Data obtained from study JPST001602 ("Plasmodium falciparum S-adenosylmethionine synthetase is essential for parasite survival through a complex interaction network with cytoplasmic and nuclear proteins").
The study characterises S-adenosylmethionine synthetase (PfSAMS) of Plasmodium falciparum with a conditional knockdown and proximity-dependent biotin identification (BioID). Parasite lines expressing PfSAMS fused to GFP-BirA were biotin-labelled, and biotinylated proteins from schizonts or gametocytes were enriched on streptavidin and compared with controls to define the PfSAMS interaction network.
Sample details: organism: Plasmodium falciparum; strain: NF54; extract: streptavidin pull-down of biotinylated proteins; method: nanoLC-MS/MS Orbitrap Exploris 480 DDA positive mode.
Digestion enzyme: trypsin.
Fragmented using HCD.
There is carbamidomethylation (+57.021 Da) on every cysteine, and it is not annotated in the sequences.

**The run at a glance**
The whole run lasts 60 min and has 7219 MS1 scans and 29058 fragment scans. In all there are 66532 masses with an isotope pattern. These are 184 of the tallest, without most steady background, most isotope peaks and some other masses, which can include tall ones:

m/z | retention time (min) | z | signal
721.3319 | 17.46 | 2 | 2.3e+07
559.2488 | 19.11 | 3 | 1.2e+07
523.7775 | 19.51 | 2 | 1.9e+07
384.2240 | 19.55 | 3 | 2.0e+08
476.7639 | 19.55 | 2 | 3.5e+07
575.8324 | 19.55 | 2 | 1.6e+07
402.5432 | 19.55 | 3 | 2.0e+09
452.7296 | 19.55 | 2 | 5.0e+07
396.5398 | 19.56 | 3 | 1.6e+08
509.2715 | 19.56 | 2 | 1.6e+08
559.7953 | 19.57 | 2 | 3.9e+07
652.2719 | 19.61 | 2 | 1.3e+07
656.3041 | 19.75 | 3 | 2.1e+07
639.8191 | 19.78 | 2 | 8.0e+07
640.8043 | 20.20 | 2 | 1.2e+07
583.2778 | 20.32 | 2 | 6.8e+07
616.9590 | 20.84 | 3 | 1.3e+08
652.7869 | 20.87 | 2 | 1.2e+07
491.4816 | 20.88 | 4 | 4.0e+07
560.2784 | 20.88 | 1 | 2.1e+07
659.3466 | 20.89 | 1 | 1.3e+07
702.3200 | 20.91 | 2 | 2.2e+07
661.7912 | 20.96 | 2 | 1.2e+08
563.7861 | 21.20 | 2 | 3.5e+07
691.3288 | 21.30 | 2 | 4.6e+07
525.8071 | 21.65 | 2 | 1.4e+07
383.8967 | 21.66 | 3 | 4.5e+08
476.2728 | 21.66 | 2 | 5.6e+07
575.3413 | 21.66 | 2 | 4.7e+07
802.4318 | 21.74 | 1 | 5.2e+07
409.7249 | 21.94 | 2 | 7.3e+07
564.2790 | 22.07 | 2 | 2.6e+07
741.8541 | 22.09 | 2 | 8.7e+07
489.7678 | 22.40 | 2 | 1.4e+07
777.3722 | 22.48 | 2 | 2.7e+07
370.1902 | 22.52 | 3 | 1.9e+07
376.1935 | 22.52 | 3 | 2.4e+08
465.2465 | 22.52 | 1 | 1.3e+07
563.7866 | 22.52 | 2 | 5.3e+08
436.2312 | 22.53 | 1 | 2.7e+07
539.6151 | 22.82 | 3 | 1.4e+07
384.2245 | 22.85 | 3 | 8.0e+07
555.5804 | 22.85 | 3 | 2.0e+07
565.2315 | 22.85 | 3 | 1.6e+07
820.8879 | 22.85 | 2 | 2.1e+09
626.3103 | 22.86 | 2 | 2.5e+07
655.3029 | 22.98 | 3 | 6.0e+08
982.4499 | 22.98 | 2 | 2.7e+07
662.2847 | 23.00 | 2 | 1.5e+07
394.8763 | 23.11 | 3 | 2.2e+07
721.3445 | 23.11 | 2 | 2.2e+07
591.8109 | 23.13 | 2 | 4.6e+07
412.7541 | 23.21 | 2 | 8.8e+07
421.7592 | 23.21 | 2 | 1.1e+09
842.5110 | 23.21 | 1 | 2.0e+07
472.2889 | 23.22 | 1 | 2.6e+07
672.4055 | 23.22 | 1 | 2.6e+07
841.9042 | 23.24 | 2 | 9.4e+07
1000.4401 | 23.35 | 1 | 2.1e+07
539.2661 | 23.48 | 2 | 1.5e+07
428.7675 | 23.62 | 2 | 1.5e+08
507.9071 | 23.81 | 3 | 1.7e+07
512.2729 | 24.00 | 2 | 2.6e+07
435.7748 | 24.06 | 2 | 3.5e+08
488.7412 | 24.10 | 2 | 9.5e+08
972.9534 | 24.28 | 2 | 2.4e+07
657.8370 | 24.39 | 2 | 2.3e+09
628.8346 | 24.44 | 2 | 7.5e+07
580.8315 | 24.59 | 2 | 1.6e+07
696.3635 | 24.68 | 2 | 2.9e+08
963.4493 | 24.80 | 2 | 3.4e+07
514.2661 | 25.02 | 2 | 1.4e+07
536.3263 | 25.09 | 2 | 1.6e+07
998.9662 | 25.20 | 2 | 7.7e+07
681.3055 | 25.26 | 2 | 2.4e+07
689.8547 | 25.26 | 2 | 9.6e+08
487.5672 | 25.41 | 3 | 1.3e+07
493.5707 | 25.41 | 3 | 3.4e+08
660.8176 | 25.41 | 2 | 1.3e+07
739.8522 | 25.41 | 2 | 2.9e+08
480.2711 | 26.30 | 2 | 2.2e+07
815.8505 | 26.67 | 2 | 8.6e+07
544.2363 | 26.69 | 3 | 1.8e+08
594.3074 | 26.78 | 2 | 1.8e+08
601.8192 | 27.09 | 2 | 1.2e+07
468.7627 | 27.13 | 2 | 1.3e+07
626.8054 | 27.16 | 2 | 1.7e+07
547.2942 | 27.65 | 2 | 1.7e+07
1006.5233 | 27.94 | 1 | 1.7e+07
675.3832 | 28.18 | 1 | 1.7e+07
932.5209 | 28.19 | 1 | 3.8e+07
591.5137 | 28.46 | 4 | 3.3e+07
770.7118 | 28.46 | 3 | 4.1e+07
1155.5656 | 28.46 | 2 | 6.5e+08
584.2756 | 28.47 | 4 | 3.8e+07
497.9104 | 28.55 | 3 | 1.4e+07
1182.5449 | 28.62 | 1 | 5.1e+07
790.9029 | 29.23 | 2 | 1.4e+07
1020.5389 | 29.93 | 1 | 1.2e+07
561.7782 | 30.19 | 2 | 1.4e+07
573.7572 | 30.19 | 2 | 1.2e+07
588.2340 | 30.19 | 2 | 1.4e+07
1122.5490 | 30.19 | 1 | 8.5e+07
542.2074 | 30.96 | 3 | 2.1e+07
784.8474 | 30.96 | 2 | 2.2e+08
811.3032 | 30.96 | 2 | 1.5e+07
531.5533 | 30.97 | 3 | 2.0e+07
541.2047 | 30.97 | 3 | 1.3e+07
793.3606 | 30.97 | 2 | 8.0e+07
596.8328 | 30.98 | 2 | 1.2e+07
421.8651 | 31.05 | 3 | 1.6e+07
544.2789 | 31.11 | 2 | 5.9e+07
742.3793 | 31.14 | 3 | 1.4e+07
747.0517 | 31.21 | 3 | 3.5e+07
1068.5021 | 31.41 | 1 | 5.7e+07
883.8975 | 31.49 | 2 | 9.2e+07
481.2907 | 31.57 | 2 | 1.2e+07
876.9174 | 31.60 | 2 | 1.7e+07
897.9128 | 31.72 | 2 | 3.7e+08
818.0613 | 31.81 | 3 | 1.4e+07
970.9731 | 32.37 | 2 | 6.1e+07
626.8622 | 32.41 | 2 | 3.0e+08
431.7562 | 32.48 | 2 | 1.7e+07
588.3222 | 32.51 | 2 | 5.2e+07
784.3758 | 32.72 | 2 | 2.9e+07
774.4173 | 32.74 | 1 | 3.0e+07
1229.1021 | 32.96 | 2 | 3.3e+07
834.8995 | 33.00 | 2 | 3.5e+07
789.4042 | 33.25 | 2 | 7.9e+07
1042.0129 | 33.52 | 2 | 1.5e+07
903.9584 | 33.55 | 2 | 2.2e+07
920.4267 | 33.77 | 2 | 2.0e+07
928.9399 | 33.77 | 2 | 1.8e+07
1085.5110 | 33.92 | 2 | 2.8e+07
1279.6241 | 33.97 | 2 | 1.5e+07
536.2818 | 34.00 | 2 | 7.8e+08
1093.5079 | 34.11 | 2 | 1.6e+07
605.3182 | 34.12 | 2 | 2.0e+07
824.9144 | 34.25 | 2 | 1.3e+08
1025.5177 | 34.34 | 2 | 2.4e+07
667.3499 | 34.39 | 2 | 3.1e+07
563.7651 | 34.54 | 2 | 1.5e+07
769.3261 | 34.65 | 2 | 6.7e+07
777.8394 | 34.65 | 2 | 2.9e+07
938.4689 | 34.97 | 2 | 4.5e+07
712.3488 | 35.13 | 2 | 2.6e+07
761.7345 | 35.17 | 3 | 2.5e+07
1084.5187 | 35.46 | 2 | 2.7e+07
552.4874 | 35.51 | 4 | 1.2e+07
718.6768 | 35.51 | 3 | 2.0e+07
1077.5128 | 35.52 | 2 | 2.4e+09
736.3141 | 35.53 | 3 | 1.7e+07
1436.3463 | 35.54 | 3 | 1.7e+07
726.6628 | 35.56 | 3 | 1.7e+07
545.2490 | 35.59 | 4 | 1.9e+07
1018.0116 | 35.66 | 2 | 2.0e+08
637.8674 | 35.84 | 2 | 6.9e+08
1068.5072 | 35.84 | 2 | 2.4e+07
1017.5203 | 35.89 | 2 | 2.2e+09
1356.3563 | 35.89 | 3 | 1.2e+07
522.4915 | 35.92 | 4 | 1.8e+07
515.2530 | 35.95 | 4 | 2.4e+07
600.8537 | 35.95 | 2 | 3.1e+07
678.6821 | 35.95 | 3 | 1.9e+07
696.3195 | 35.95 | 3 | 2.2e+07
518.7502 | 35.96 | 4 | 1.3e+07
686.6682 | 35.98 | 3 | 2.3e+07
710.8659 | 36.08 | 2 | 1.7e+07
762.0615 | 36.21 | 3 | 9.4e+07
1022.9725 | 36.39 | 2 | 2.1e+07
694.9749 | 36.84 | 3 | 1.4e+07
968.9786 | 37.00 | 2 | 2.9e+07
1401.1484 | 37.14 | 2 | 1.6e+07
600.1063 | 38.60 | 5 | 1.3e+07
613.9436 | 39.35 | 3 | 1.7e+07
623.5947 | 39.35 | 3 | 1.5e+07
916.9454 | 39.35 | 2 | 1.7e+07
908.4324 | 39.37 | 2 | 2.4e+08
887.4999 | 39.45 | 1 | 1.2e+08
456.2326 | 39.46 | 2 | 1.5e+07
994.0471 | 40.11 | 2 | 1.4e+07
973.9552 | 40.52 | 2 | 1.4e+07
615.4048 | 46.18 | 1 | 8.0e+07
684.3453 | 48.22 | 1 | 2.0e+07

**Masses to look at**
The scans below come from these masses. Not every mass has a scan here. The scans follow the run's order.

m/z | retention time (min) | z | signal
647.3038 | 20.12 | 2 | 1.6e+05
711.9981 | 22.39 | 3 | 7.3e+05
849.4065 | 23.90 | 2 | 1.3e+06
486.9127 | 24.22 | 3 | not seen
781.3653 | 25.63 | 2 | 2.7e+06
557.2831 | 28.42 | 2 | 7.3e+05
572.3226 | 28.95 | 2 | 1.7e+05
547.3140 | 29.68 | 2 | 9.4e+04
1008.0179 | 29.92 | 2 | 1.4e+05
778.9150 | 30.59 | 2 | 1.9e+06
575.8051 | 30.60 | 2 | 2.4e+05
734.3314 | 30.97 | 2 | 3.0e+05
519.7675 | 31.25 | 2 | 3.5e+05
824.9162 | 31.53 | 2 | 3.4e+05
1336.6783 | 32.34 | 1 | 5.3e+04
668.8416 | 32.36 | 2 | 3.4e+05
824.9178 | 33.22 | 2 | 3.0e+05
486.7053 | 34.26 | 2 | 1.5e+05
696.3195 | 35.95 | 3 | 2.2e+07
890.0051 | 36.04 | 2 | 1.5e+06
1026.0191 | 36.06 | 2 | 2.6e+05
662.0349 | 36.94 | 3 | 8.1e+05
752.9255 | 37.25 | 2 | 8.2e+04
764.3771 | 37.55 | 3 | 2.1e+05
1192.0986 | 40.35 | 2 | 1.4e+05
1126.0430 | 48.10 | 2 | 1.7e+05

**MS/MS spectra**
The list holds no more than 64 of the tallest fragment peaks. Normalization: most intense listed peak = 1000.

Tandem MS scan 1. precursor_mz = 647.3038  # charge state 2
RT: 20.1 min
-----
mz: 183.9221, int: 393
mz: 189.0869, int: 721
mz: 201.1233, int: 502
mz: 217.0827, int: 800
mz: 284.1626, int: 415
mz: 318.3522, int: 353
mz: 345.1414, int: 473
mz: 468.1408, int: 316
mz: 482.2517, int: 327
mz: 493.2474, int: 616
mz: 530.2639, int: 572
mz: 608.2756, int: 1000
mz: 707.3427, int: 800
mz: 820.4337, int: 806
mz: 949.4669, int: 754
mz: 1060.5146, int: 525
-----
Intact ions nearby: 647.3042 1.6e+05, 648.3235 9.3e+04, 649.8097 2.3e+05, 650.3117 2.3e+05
ID: SEQELVDCSVK
Reliability: 0.99
Fragment annotation: 608.2756 = y5; 820.4337 = y7; 217.0827 = b2; 707.3427 = y6; 949.4669 = y8; 189.0869 = a2; 493.2474 = y4; 530.2639 = y9-18^2; 1060.5146 = y9-17; 345.1414 = b3

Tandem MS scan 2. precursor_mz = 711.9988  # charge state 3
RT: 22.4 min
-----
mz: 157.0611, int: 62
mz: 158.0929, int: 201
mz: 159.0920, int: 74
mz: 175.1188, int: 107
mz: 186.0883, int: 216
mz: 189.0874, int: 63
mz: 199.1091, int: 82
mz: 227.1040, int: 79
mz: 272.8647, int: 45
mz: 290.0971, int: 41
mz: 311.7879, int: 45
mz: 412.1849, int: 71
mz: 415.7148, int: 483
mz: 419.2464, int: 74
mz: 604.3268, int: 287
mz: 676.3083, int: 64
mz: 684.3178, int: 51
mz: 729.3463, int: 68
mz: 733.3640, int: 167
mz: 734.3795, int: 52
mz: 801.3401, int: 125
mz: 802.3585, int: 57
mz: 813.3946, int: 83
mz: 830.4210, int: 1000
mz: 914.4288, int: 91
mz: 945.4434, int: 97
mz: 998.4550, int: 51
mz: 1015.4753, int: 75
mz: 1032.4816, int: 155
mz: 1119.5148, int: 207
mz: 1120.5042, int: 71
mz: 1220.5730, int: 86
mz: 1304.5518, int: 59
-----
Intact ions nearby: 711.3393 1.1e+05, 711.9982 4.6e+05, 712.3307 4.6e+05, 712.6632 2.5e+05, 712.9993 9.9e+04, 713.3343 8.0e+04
ID: NADNKEELTSSDPEGQIMR
Reliability: 0.99
Fragment annotation: 830.4210 = y7; 415.7148 = y7^2; 604.3268 = y5; 186.0883 = b2; 1119.5148 = y10; 158.0929 = a2; 733.3640 = y6; 1032.4816 = y9; 801.3401 = b7; 175.1188 = y1; 945.4434 = y8; 914.4288 = b8; 1220.5730 = y11; 813.3946 = y7-17; 199.1091 = int(PE-28); 227.1040 = int(PE); 1015.4753 = b9; 419.2464 = y3; 412.1849 = int(PEGQ); 189.0874 = int(TS); 1304.5518 = b12; 998.4550 = b9-17; 290.0971 = int(SSD)

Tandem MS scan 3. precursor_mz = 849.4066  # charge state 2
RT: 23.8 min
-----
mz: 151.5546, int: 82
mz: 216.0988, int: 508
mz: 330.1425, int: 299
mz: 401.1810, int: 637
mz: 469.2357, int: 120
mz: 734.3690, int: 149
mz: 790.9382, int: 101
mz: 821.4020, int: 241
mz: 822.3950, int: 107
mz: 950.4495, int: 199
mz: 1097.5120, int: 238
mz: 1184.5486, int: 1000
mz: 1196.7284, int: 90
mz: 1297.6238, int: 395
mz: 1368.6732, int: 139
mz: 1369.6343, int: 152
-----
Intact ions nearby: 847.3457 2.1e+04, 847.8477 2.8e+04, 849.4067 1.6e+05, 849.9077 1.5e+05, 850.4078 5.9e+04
ID: TNNAISFESNSGSLEK
Reliability: 0.99
Fragment annotation: 1184.5486 = y11; 401.1810 = b4; 216.0988 = b2; 1297.6238 = y12; 330.1425 = b3; 821.4020 = y8; 1097.5120 = y10; 950.4495 = y9; 734.3690 = y7; 1368.6732 = y13

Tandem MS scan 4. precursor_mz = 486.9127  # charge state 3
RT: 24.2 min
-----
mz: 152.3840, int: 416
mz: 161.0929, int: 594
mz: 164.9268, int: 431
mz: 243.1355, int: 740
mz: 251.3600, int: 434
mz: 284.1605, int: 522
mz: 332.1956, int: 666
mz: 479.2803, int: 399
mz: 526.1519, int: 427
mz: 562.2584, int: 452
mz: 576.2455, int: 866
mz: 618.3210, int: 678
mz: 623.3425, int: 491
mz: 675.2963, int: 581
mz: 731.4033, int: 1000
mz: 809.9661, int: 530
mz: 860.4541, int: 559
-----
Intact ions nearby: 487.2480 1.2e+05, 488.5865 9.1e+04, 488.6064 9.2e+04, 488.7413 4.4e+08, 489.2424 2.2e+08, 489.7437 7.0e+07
ID: EIFNHSLNEDIK
Reliability: 0.50
Fragment annotation: 731.4033 = y6; 243.1355 = b2; 618.3210 = y5

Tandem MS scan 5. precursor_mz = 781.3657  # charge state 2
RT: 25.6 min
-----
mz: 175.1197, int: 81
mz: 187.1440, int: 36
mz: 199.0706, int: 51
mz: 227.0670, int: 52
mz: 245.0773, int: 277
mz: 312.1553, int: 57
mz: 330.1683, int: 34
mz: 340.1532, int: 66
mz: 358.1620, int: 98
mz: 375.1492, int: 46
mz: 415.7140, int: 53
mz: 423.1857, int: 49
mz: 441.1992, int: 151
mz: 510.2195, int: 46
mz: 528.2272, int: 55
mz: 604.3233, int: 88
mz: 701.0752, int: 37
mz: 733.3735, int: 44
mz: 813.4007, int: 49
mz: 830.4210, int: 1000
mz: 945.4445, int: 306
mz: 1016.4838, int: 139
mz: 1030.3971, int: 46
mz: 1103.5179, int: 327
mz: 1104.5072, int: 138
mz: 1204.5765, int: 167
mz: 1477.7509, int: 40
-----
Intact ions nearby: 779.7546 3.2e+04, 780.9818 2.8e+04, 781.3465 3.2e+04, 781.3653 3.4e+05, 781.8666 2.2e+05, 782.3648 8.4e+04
ID: EDLTSADPEGQIMR
Reliability: 0.99
Fragment annotation: 830.4210 = y7; 1103.5179 = y10; 945.4445 = y8; 245.0773 = b2; 1204.5765 = y11; 441.1992 = b4-18; 1016.4838 = y9; 358.1620 = b3; 604.3233 = y5; 175.1197 = y1; 340.1532 = b3-18; 528.2272 = b5-18; 415.7140 = y7^2; 227.0670 = b2-18; 813.4007 = y7-17; 375.1492 = int(TSAD); 733.3735 = y6; 330.1683 = a3

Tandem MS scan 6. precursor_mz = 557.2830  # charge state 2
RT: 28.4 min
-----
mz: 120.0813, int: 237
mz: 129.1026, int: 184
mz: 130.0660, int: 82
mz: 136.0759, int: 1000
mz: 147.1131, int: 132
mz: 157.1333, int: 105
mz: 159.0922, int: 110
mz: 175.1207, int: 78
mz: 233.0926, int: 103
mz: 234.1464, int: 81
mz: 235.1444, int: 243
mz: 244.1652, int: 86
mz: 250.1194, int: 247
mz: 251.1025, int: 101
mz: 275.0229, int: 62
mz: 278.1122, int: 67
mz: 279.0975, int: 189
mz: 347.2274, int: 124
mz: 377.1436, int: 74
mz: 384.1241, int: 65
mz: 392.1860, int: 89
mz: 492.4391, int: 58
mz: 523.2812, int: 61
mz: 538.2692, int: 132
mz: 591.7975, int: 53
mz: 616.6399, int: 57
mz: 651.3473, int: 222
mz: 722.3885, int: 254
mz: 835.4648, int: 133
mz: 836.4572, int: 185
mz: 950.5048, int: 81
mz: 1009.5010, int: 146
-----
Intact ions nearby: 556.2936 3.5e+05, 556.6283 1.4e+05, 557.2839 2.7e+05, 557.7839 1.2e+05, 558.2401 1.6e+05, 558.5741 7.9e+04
ID: YDLAIEAYR
Reliability: 0.99
Fragment annotation: 136.0759 = imm(Y); 722.3885 = y6; 651.3473 = y5; 279.0975 = b2; 835.4648 = y7; 538.2692 = y4; 251.1025 = a2; 392.1860 = b3; 950.5048 = y8; 175.1207 = y1

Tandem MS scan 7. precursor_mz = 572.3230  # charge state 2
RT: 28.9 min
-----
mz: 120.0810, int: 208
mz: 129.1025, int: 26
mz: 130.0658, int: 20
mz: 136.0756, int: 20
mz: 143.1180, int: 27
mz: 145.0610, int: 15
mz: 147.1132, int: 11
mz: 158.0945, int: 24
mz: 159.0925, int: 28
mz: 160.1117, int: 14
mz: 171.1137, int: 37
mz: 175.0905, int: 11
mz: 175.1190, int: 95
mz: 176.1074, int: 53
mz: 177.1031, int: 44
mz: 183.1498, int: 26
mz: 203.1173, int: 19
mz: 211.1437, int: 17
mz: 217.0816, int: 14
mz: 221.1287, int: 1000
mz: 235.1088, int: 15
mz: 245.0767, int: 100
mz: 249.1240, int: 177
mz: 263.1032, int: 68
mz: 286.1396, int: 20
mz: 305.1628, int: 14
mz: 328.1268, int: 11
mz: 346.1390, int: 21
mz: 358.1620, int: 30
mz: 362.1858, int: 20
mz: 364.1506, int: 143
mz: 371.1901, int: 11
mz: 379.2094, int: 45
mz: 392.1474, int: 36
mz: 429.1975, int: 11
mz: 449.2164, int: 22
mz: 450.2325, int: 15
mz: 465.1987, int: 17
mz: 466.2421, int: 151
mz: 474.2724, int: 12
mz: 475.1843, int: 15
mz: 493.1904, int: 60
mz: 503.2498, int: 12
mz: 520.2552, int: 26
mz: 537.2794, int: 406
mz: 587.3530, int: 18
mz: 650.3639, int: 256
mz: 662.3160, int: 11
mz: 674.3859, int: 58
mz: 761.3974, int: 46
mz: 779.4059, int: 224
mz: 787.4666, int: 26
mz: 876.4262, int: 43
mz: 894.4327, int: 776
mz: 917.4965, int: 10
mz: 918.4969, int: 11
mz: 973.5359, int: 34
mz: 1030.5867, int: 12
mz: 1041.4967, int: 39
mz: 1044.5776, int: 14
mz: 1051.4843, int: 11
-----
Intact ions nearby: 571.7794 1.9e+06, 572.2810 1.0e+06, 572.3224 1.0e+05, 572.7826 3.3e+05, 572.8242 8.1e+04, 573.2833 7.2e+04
ID: VADALSLAVER
Reliability: 0.90
Fragment annotation: 175.1190 = y1; 674.3859 = y6; 171.1137 = b2; 973.5359 = y9; 143.1180 = a2; 787.4666 = y7; 158.0945 = y1-17; 286.1396 = b3; 587.3530 = y5; 1044.5776 = y10; 474.2724 = y4
Probably mixed in: TFDEIASGFR, 2+, precursor 571.78. Ions: 249.1240 = b2; 364.1506 = b3; 379.2094 = y3; 466.2421 = y4; 537.2794 = y5; 650.3639 = y6; 779.4059 = y7; 894.4327 = y8

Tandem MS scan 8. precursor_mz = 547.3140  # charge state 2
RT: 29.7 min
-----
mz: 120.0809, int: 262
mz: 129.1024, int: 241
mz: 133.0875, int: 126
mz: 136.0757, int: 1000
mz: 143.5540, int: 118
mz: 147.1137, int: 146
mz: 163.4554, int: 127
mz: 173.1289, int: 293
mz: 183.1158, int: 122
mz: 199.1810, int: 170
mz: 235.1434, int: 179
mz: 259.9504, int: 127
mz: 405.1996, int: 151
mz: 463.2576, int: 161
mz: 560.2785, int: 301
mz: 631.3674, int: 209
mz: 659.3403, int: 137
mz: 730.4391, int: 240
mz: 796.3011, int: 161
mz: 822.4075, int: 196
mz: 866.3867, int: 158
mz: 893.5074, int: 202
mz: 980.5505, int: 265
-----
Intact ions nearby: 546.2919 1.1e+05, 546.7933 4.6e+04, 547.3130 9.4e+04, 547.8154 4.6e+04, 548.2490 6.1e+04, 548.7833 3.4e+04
ID: ISYVLLEEK
Reliability: 0.99
Fragment annotation: 136.0757 = imm(Y); 173.1289 = a2; 129.1024 = y1-18; 730.4391 = y6; 631.3674 = y5; 893.5074 = y7; 463.2576 = b4; 405.1996 = y3; 147.1137 = y1; 183.1158 = b2-18

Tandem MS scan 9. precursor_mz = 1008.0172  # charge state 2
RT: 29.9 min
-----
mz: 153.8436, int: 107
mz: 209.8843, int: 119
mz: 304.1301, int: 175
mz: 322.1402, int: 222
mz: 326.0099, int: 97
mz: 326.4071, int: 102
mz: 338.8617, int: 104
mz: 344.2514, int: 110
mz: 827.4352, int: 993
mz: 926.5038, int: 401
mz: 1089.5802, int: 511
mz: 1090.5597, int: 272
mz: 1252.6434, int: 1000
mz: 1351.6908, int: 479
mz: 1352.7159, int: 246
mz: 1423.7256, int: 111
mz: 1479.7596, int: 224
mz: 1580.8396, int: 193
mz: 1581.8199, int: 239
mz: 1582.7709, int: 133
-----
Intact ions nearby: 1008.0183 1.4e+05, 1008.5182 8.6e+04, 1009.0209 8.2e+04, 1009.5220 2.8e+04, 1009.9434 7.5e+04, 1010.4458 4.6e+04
ID: YGTITQVYYVPATAQSPR
Reliability: 0.90
Fragment annotation: 1252.6434 = y11; 827.4352 = y8; 1089.5802 = y10; 1351.6908 = y12; 926.5038 = y9; 1479.7596 = y13; 322.1402 = b3; 304.1301 = b3-18

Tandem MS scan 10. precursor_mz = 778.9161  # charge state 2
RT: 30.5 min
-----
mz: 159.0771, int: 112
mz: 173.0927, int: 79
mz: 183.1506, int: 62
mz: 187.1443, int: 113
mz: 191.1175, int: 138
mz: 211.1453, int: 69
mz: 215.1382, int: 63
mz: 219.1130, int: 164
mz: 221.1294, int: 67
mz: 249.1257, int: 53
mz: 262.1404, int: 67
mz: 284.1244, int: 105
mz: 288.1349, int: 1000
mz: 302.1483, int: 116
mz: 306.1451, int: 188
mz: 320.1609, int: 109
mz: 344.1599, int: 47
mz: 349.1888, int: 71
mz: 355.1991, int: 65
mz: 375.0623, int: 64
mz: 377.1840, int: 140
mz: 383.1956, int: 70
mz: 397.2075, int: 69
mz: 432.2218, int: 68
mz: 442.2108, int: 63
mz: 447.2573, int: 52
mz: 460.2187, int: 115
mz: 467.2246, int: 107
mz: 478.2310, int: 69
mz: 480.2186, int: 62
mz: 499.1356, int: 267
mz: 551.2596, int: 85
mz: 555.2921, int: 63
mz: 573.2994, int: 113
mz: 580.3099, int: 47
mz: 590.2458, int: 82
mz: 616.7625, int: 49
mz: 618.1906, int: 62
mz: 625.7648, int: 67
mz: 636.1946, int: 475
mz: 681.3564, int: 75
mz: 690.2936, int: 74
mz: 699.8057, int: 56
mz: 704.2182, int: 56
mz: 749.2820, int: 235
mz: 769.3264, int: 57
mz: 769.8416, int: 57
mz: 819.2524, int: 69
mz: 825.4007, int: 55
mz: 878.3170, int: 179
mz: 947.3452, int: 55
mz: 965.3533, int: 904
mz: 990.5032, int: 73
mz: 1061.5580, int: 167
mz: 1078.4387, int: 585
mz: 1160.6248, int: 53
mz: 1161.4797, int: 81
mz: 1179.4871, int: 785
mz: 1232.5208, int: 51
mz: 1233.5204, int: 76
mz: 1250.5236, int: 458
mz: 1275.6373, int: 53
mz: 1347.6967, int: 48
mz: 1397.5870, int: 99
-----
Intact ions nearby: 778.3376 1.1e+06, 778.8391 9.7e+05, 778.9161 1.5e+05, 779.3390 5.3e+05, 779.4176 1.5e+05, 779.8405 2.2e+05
ID: LPADVAEELATTAQK
Reliability: 0.90
Fragment annotation: 1061.5580 = y10; 990.5032 = y9; 211.1453 = b2; 397.2075 = b4; 183.1506 = a2; 825.4007 = b8; 1275.6373 = y12; 1160.6248 = y11; 447.2573 = y4

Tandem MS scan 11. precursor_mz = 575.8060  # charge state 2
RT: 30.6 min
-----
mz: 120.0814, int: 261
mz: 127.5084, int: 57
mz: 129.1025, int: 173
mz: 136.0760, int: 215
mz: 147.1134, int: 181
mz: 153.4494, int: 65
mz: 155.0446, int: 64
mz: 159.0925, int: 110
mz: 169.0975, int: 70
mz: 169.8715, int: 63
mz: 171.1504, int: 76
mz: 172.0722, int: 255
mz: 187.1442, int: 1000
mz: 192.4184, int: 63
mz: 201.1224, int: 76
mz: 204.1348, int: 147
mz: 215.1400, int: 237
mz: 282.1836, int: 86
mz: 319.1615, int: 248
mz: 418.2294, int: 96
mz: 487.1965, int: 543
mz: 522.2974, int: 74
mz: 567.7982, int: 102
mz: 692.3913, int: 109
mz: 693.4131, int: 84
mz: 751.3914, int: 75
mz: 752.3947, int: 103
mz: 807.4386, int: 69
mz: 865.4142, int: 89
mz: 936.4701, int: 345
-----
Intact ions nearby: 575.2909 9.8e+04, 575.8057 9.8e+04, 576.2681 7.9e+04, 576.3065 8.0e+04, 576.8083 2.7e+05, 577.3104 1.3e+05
ID: TIEDTLMTVK
Reliability: 0.85
Fragment annotation: 187.1442 = a2; 936.4701 = y8; 215.1400 = b2; 147.1134 = y1; 129.1025 = y1-18; 692.3913 = y6; 807.4386 = y7

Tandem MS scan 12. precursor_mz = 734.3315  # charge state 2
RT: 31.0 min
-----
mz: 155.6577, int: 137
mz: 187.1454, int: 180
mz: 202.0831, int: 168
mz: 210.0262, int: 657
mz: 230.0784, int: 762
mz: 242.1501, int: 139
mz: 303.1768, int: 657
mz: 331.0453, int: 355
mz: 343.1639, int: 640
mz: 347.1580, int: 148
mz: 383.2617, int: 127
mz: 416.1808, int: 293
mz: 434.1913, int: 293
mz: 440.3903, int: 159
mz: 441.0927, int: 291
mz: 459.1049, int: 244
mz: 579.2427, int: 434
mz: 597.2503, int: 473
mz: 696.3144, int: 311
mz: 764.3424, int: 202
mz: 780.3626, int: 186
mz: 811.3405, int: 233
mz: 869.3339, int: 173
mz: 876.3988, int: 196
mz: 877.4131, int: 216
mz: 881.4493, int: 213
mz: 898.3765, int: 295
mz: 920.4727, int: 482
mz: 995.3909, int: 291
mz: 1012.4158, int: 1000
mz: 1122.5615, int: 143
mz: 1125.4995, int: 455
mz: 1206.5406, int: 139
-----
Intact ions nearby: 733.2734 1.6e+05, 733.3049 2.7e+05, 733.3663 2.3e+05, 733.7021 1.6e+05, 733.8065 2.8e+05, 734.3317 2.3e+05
ID: NDLLNSDMFDQR
Reliability: 0.99
Fragment annotation: 1012.4158 = y8; 230.0784 = b2; 303.1768 = y2; 343.1639 = b3; 1125.4995 = y9; 696.3144 = y5; 898.3765 = y7; 995.3909 = y8-17; 811.3405 = y6; 202.0831 = a2

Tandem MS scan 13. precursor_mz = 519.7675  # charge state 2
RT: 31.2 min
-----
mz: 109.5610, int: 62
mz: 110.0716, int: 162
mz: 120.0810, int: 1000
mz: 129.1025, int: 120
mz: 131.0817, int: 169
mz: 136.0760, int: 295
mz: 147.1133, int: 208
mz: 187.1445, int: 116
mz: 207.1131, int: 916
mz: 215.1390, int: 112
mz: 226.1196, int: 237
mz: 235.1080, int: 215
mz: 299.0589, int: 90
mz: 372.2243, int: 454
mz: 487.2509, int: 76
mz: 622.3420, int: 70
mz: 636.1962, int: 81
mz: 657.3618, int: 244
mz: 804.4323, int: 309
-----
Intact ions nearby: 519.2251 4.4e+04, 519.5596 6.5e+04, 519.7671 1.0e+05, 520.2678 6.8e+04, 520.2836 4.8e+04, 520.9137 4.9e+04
ID: SFFGLDPQK
Reliability: 0.99
Fragment annotation: 120.0810 = imm(F); 207.1131 = a2; 372.2243 = y3; 804.4323 = y7; 657.3618 = y6; 226.1196 = int(PQ); 235.1080 = b2; 147.1133 = y1; 129.1025 = y1-18; 487.2509 = y4

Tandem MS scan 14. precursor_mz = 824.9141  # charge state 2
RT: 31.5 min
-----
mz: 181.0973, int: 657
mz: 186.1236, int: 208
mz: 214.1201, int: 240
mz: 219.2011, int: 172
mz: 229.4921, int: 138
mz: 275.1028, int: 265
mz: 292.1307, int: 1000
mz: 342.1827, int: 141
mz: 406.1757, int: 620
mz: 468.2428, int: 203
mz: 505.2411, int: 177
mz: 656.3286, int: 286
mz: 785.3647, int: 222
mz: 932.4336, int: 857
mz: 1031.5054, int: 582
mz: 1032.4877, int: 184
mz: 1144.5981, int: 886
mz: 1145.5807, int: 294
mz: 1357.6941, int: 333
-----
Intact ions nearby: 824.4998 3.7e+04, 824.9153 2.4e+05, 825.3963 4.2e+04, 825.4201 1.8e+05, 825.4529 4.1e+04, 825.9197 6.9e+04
ID: YQNVLVFESTTYGK
Reliability: 0.99
Fragment annotation: 292.1307 = b2; 1144.5981 = y10; 932.4336 = y8; 406.1757 = b3; 1031.5054 = y9; 1357.6941 = y12; 656.3286 = y6; 275.1028 = b2-17; 214.1201 = int(NV); 785.3647 = y7; 186.1236 = y2-18; 468.2428 = y4; 505.2411 = b4

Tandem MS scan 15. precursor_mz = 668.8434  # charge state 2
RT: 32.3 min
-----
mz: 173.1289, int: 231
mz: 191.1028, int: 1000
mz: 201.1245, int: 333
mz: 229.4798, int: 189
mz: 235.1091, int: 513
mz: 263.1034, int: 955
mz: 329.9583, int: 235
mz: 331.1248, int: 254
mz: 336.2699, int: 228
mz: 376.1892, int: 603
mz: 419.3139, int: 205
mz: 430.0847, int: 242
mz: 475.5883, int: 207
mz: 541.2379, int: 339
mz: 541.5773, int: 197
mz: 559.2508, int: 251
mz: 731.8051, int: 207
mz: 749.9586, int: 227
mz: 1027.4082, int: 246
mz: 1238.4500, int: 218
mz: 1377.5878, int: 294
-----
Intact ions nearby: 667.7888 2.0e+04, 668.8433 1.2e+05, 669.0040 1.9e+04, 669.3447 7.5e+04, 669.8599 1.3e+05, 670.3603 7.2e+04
ID: DFLLSQNQTVTA
Reliability: 0.90
Fragment annotation: 191.1028 = y2; 263.1034 = b2; 376.1892 = b3; 235.1091 = a2; 201.1245 = int(LS); 173.1289 = int(LS-28)

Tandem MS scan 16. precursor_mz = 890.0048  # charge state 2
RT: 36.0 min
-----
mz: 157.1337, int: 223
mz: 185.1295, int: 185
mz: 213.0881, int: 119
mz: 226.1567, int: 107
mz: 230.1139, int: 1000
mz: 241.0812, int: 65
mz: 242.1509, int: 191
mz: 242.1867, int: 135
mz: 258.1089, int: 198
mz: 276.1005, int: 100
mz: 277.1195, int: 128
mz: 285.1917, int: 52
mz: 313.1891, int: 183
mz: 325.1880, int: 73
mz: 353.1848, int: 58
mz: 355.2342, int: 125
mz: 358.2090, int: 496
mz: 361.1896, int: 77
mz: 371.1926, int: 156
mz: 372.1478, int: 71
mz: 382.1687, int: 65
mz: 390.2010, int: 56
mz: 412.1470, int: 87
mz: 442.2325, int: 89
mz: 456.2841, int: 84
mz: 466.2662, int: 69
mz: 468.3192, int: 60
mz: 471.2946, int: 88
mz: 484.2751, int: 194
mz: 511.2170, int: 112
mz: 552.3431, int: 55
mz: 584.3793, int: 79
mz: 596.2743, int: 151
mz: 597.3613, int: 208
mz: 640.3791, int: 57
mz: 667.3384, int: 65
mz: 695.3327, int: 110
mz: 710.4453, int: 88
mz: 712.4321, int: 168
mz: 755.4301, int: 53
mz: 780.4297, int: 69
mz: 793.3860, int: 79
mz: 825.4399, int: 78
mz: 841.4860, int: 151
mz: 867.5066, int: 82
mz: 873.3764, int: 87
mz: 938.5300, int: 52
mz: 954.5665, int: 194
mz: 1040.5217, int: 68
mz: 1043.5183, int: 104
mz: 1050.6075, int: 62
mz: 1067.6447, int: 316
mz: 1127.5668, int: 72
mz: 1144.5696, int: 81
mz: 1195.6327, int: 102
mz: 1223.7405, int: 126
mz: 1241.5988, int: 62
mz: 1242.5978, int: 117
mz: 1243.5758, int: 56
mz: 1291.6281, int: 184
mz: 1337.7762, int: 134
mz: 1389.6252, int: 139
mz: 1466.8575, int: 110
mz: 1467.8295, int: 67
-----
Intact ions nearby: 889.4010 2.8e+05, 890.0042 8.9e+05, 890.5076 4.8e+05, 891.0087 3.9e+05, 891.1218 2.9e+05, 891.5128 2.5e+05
ID: ALQENGVLLEGALLKPN
Reliability: 0.99
Fragment annotation: 230.1139 = y2; 358.2090 = y3; 1067.6447 = y10; 157.1337 = a2; 258.1089 = int(QE); 954.5665 = y9; 242.1509 = int(LQ); 185.1295 = b2; 313.1891 = b3; 712.4321 = y7; 371.1926 = int(LQE); 596.2743 = b6-17; 841.4860 = y8; 242.1867 = int(LK); 1337.7762 = y13; 1223.7405 = y12; 355.2342 = int(GALL); 213.0881 = y2-17; 695.3327 = b7-17; 226.1567 = int(KP); 1195.6327 = b12; 442.2325 = b4; 471.2946 = y4; 584.3793 = y5; 825.4399 = b8; 1050.6075 = y10-17; 353.1848 = int(LQE-18); 938.5300 = b9; 285.1917 = a3

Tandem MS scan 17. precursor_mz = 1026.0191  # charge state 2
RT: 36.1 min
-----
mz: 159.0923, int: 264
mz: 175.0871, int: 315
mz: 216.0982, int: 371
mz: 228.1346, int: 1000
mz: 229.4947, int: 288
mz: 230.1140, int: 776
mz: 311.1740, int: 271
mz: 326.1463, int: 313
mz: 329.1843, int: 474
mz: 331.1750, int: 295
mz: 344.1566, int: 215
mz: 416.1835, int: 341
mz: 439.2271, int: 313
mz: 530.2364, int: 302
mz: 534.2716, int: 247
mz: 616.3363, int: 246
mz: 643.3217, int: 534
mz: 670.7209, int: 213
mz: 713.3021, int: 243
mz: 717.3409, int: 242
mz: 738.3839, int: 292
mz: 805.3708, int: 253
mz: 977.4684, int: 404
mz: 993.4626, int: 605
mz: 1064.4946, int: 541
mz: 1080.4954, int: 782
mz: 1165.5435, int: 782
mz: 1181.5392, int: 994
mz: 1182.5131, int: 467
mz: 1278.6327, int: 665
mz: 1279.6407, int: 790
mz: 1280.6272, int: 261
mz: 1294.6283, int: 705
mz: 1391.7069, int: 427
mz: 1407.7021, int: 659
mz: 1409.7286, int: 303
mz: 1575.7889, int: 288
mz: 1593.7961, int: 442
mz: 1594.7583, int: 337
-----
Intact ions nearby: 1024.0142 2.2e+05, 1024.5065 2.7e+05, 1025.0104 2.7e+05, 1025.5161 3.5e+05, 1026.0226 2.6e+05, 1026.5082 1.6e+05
ID: QVTAMIEITIIDDAEFEL
Reliability: 0.45
Fragment annotation: 228.1346 = b2; 1279.6407 = y11 M+1; 1165.5435 = y10; 1278.6327 = y11; 1407.7021 = y12; 1064.4946 = y9; 329.1843 = b3; 311.1740 = b3-18

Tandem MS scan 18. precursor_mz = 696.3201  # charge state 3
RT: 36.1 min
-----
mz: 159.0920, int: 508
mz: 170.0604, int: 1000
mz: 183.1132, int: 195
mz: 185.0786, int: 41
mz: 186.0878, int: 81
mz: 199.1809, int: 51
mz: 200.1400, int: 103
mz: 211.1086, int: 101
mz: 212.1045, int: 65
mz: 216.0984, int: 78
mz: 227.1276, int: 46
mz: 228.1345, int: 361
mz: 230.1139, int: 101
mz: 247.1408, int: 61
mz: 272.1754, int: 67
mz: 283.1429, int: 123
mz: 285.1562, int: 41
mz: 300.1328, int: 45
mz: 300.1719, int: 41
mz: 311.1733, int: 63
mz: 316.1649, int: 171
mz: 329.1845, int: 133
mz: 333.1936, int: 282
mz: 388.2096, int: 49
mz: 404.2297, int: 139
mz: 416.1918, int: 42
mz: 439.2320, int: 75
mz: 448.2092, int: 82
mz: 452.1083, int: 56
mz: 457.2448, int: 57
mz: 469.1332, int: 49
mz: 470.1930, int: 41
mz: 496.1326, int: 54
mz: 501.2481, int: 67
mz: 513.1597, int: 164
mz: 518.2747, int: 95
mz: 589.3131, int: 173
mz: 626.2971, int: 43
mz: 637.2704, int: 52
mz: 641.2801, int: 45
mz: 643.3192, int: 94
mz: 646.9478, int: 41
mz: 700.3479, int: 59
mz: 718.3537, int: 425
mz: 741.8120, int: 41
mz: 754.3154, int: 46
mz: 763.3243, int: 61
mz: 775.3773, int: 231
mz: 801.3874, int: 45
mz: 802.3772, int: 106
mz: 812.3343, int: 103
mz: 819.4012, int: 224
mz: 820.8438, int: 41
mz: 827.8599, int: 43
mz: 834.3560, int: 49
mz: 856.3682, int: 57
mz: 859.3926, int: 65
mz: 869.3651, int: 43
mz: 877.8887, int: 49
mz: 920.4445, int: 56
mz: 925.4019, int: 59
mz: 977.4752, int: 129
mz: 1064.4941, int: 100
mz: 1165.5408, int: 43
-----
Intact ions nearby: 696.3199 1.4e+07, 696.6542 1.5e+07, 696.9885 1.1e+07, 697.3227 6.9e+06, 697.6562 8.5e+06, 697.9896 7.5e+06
ID: unidentified

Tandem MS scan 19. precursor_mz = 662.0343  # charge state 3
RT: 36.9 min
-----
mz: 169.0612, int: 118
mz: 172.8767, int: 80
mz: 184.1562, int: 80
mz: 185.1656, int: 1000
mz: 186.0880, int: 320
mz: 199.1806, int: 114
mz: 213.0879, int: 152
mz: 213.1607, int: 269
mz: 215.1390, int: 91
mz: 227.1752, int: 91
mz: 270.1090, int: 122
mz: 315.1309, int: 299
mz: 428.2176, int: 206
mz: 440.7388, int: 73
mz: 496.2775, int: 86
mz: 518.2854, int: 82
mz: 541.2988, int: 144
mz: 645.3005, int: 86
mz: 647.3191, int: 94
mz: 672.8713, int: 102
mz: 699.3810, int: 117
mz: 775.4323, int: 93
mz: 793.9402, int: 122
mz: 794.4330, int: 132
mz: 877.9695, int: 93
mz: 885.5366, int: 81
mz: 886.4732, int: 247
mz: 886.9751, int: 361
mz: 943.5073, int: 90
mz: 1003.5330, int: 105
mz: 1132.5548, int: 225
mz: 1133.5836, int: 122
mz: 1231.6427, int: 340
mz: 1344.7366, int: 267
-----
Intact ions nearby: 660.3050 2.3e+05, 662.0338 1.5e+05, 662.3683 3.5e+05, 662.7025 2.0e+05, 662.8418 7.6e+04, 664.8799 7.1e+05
ID: VIGQEIIVEEVKEEIEK
Reliability: 0.99
Fragment annotation: 185.1656 = a2; 886.9751 = y15^2 M+1; 1231.6427 = y10; 186.0880 = int(GQ); 315.1309 = int(GQE); 213.1607 = b2; 1344.7366 = y11; 886.4732 = y15^2; 1132.5548 = y9; 428.2176 = int(IGQE); 793.9402 = y13^2; 199.1806 = int(II-28); 1003.5330 = y8; 672.8713 = y11^2; 647.3191 = y5; 877.9695 = y15-17^2; 775.4323 = y6; 227.1752 = int(II); 518.2854 = y4

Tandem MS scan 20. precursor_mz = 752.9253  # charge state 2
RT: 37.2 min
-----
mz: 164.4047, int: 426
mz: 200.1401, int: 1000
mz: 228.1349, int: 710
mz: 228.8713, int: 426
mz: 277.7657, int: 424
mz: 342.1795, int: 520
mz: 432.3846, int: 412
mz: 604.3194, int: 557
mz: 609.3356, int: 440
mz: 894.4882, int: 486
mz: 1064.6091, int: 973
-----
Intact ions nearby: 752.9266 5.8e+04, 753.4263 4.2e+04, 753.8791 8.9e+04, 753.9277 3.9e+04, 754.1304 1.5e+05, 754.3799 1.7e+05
ID: NINVGIATISFVEK
Reliability: 0.90
Fragment annotation: 200.1401 = a2; 1064.6091 = y10; 228.1349 = b2; 342.1795 = b3; 894.4882 = y8; 609.3356 = y5

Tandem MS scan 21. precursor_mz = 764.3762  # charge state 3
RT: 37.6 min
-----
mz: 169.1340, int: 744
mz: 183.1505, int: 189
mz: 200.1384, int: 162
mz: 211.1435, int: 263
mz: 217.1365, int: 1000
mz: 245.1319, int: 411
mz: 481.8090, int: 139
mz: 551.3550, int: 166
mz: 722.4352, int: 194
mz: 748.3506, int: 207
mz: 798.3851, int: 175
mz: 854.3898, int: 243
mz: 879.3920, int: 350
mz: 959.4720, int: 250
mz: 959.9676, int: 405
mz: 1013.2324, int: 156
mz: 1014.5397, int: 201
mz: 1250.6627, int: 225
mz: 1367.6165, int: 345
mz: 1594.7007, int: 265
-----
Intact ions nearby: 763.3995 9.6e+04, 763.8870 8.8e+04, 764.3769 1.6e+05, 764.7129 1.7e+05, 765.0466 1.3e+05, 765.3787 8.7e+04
ID: IMEPILNLCQSIMNDDKEK
Reliability: 0.90
Fragment annotation: 217.1365 = a2; 245.1319 = b2; 959.9676 = y16^2 M+1; 879.3920 = y7; 1367.6165 = y11; 1594.7007 = y13; 211.1435 = int(PI); 959.4720 = y16^2; 854.3898 = y14^2; 748.3506 = y6; 183.1505 = int(PI-28); 551.3550 = int(PILNL)

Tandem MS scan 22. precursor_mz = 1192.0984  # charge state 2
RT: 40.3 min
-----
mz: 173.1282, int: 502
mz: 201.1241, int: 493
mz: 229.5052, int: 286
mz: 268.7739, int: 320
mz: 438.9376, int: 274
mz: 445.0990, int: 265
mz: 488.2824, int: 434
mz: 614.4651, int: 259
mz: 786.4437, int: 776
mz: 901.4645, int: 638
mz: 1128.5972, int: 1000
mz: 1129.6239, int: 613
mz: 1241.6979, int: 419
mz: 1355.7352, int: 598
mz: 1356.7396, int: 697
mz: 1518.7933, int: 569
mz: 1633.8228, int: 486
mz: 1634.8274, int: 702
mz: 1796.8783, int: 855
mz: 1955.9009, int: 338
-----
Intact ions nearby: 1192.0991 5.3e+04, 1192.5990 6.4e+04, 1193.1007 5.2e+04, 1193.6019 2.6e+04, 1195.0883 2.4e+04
ID: SILDSAYDYNLNLDQAVELAR
Reliability: 0.99
Fragment annotation: 1128.5972 = y10; 1796.8783 = y15; 786.4437 = y7; 1634.8274 = y14 M+1; 1356.7396 = y12 M+1; 901.4645 = y8; 1355.7352 = y12; 1518.7933 = y13; 173.1282 = a2; 201.1241 = b2; 1633.8228 = y14; 488.2824 = y4; 1241.6979 = y11

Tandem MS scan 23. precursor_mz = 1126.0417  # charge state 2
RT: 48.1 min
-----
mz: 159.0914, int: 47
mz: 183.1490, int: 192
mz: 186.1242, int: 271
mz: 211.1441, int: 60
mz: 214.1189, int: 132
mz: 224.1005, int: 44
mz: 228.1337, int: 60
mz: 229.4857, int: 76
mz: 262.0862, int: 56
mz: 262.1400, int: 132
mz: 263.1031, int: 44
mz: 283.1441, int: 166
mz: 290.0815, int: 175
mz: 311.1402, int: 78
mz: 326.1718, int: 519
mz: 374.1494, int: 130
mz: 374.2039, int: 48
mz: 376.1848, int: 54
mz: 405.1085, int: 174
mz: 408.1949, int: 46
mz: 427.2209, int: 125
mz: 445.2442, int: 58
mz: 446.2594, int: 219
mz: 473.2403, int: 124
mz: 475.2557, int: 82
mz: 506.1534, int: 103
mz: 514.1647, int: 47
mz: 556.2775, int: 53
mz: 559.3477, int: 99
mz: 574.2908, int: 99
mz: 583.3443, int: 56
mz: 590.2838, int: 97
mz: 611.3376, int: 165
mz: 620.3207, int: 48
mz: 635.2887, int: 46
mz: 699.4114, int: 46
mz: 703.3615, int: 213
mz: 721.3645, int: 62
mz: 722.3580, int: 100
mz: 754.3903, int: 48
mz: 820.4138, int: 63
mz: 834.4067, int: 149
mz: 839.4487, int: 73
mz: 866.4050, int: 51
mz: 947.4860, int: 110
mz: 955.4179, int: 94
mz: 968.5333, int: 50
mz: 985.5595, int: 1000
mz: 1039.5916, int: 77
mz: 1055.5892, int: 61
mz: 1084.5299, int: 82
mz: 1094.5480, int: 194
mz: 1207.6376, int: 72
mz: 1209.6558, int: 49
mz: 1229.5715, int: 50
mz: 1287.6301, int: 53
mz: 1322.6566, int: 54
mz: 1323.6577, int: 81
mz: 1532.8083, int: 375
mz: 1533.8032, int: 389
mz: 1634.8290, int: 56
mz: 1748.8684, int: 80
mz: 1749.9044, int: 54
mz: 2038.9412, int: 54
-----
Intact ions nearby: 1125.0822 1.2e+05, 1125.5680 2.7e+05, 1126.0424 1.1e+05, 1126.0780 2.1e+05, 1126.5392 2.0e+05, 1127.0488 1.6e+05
ID: NVCEDTPLDIFLMLDNDVK
Reliability: 0.98
Fragment annotation: 326.1718 = int(PLD); 1533.8032 = y13 M+1; 1532.8083 = y13; 186.1242 = a2; 703.3615 = y6; 1094.5480 = y9; 405.1085 = int(CED); 834.4067 = y7; 214.1189 = b2; 374.1494 = b3; 427.2209 = int(DTPL); 473.2403 = int(LMLD); 947.4860 = y8; 506.1534 = int(CEDT); 590.2838 = y5; 475.2557 = y4; 1323.6577 = y11 M+1; 1748.8684 = y15; 1207.6376 = y10; 376.1848 = int(DIF); 1322.6566 = y11; 699.4114 = int(PLDIFL)

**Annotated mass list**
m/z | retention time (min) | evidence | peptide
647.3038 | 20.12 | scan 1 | SEQELVDCSVK
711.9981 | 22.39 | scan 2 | NADNKEELTSSDPEGQIMR
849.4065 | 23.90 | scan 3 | TNNAISFESNSGSLEK
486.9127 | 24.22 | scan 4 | EIFNHSLNEDIK (uncertain)
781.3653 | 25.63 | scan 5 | EDLTSADPEGQIMR
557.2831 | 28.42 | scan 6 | YDLAIEAYR
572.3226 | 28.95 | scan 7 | VADALSLAVER
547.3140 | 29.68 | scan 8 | ISYVLLEEK
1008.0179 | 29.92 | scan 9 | YGTITQVYYVPATAQSPR
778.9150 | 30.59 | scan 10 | LPADVAEELATTAQK
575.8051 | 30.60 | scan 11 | TIEDTLMTVK
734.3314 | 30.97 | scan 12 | NDLLNSDMFDQR
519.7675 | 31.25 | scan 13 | SFFGLDPQK
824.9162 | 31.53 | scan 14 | YQNVLVFESTTYGK
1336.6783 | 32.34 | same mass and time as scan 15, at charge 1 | DFLLSQNQTVTA
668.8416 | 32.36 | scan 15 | DFLLSQNQTVTA
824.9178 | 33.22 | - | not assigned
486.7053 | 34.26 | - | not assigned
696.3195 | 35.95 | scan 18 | not assigned
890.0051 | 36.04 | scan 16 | ALQENGVLLEGALLKPN
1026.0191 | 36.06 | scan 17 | QVTAMIEITIIDDAEFEL (only a guess)
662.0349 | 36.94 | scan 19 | VIGQEIIVEEVKEEIEK
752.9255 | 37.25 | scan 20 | NINVGIATISFVEK
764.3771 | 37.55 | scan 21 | IMEPILNLCQSIMNDDKEK
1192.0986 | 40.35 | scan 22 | SILDSAYDYNLNLDQAVELAR
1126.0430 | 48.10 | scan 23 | NVCEDTPLDIFLMLDNDVK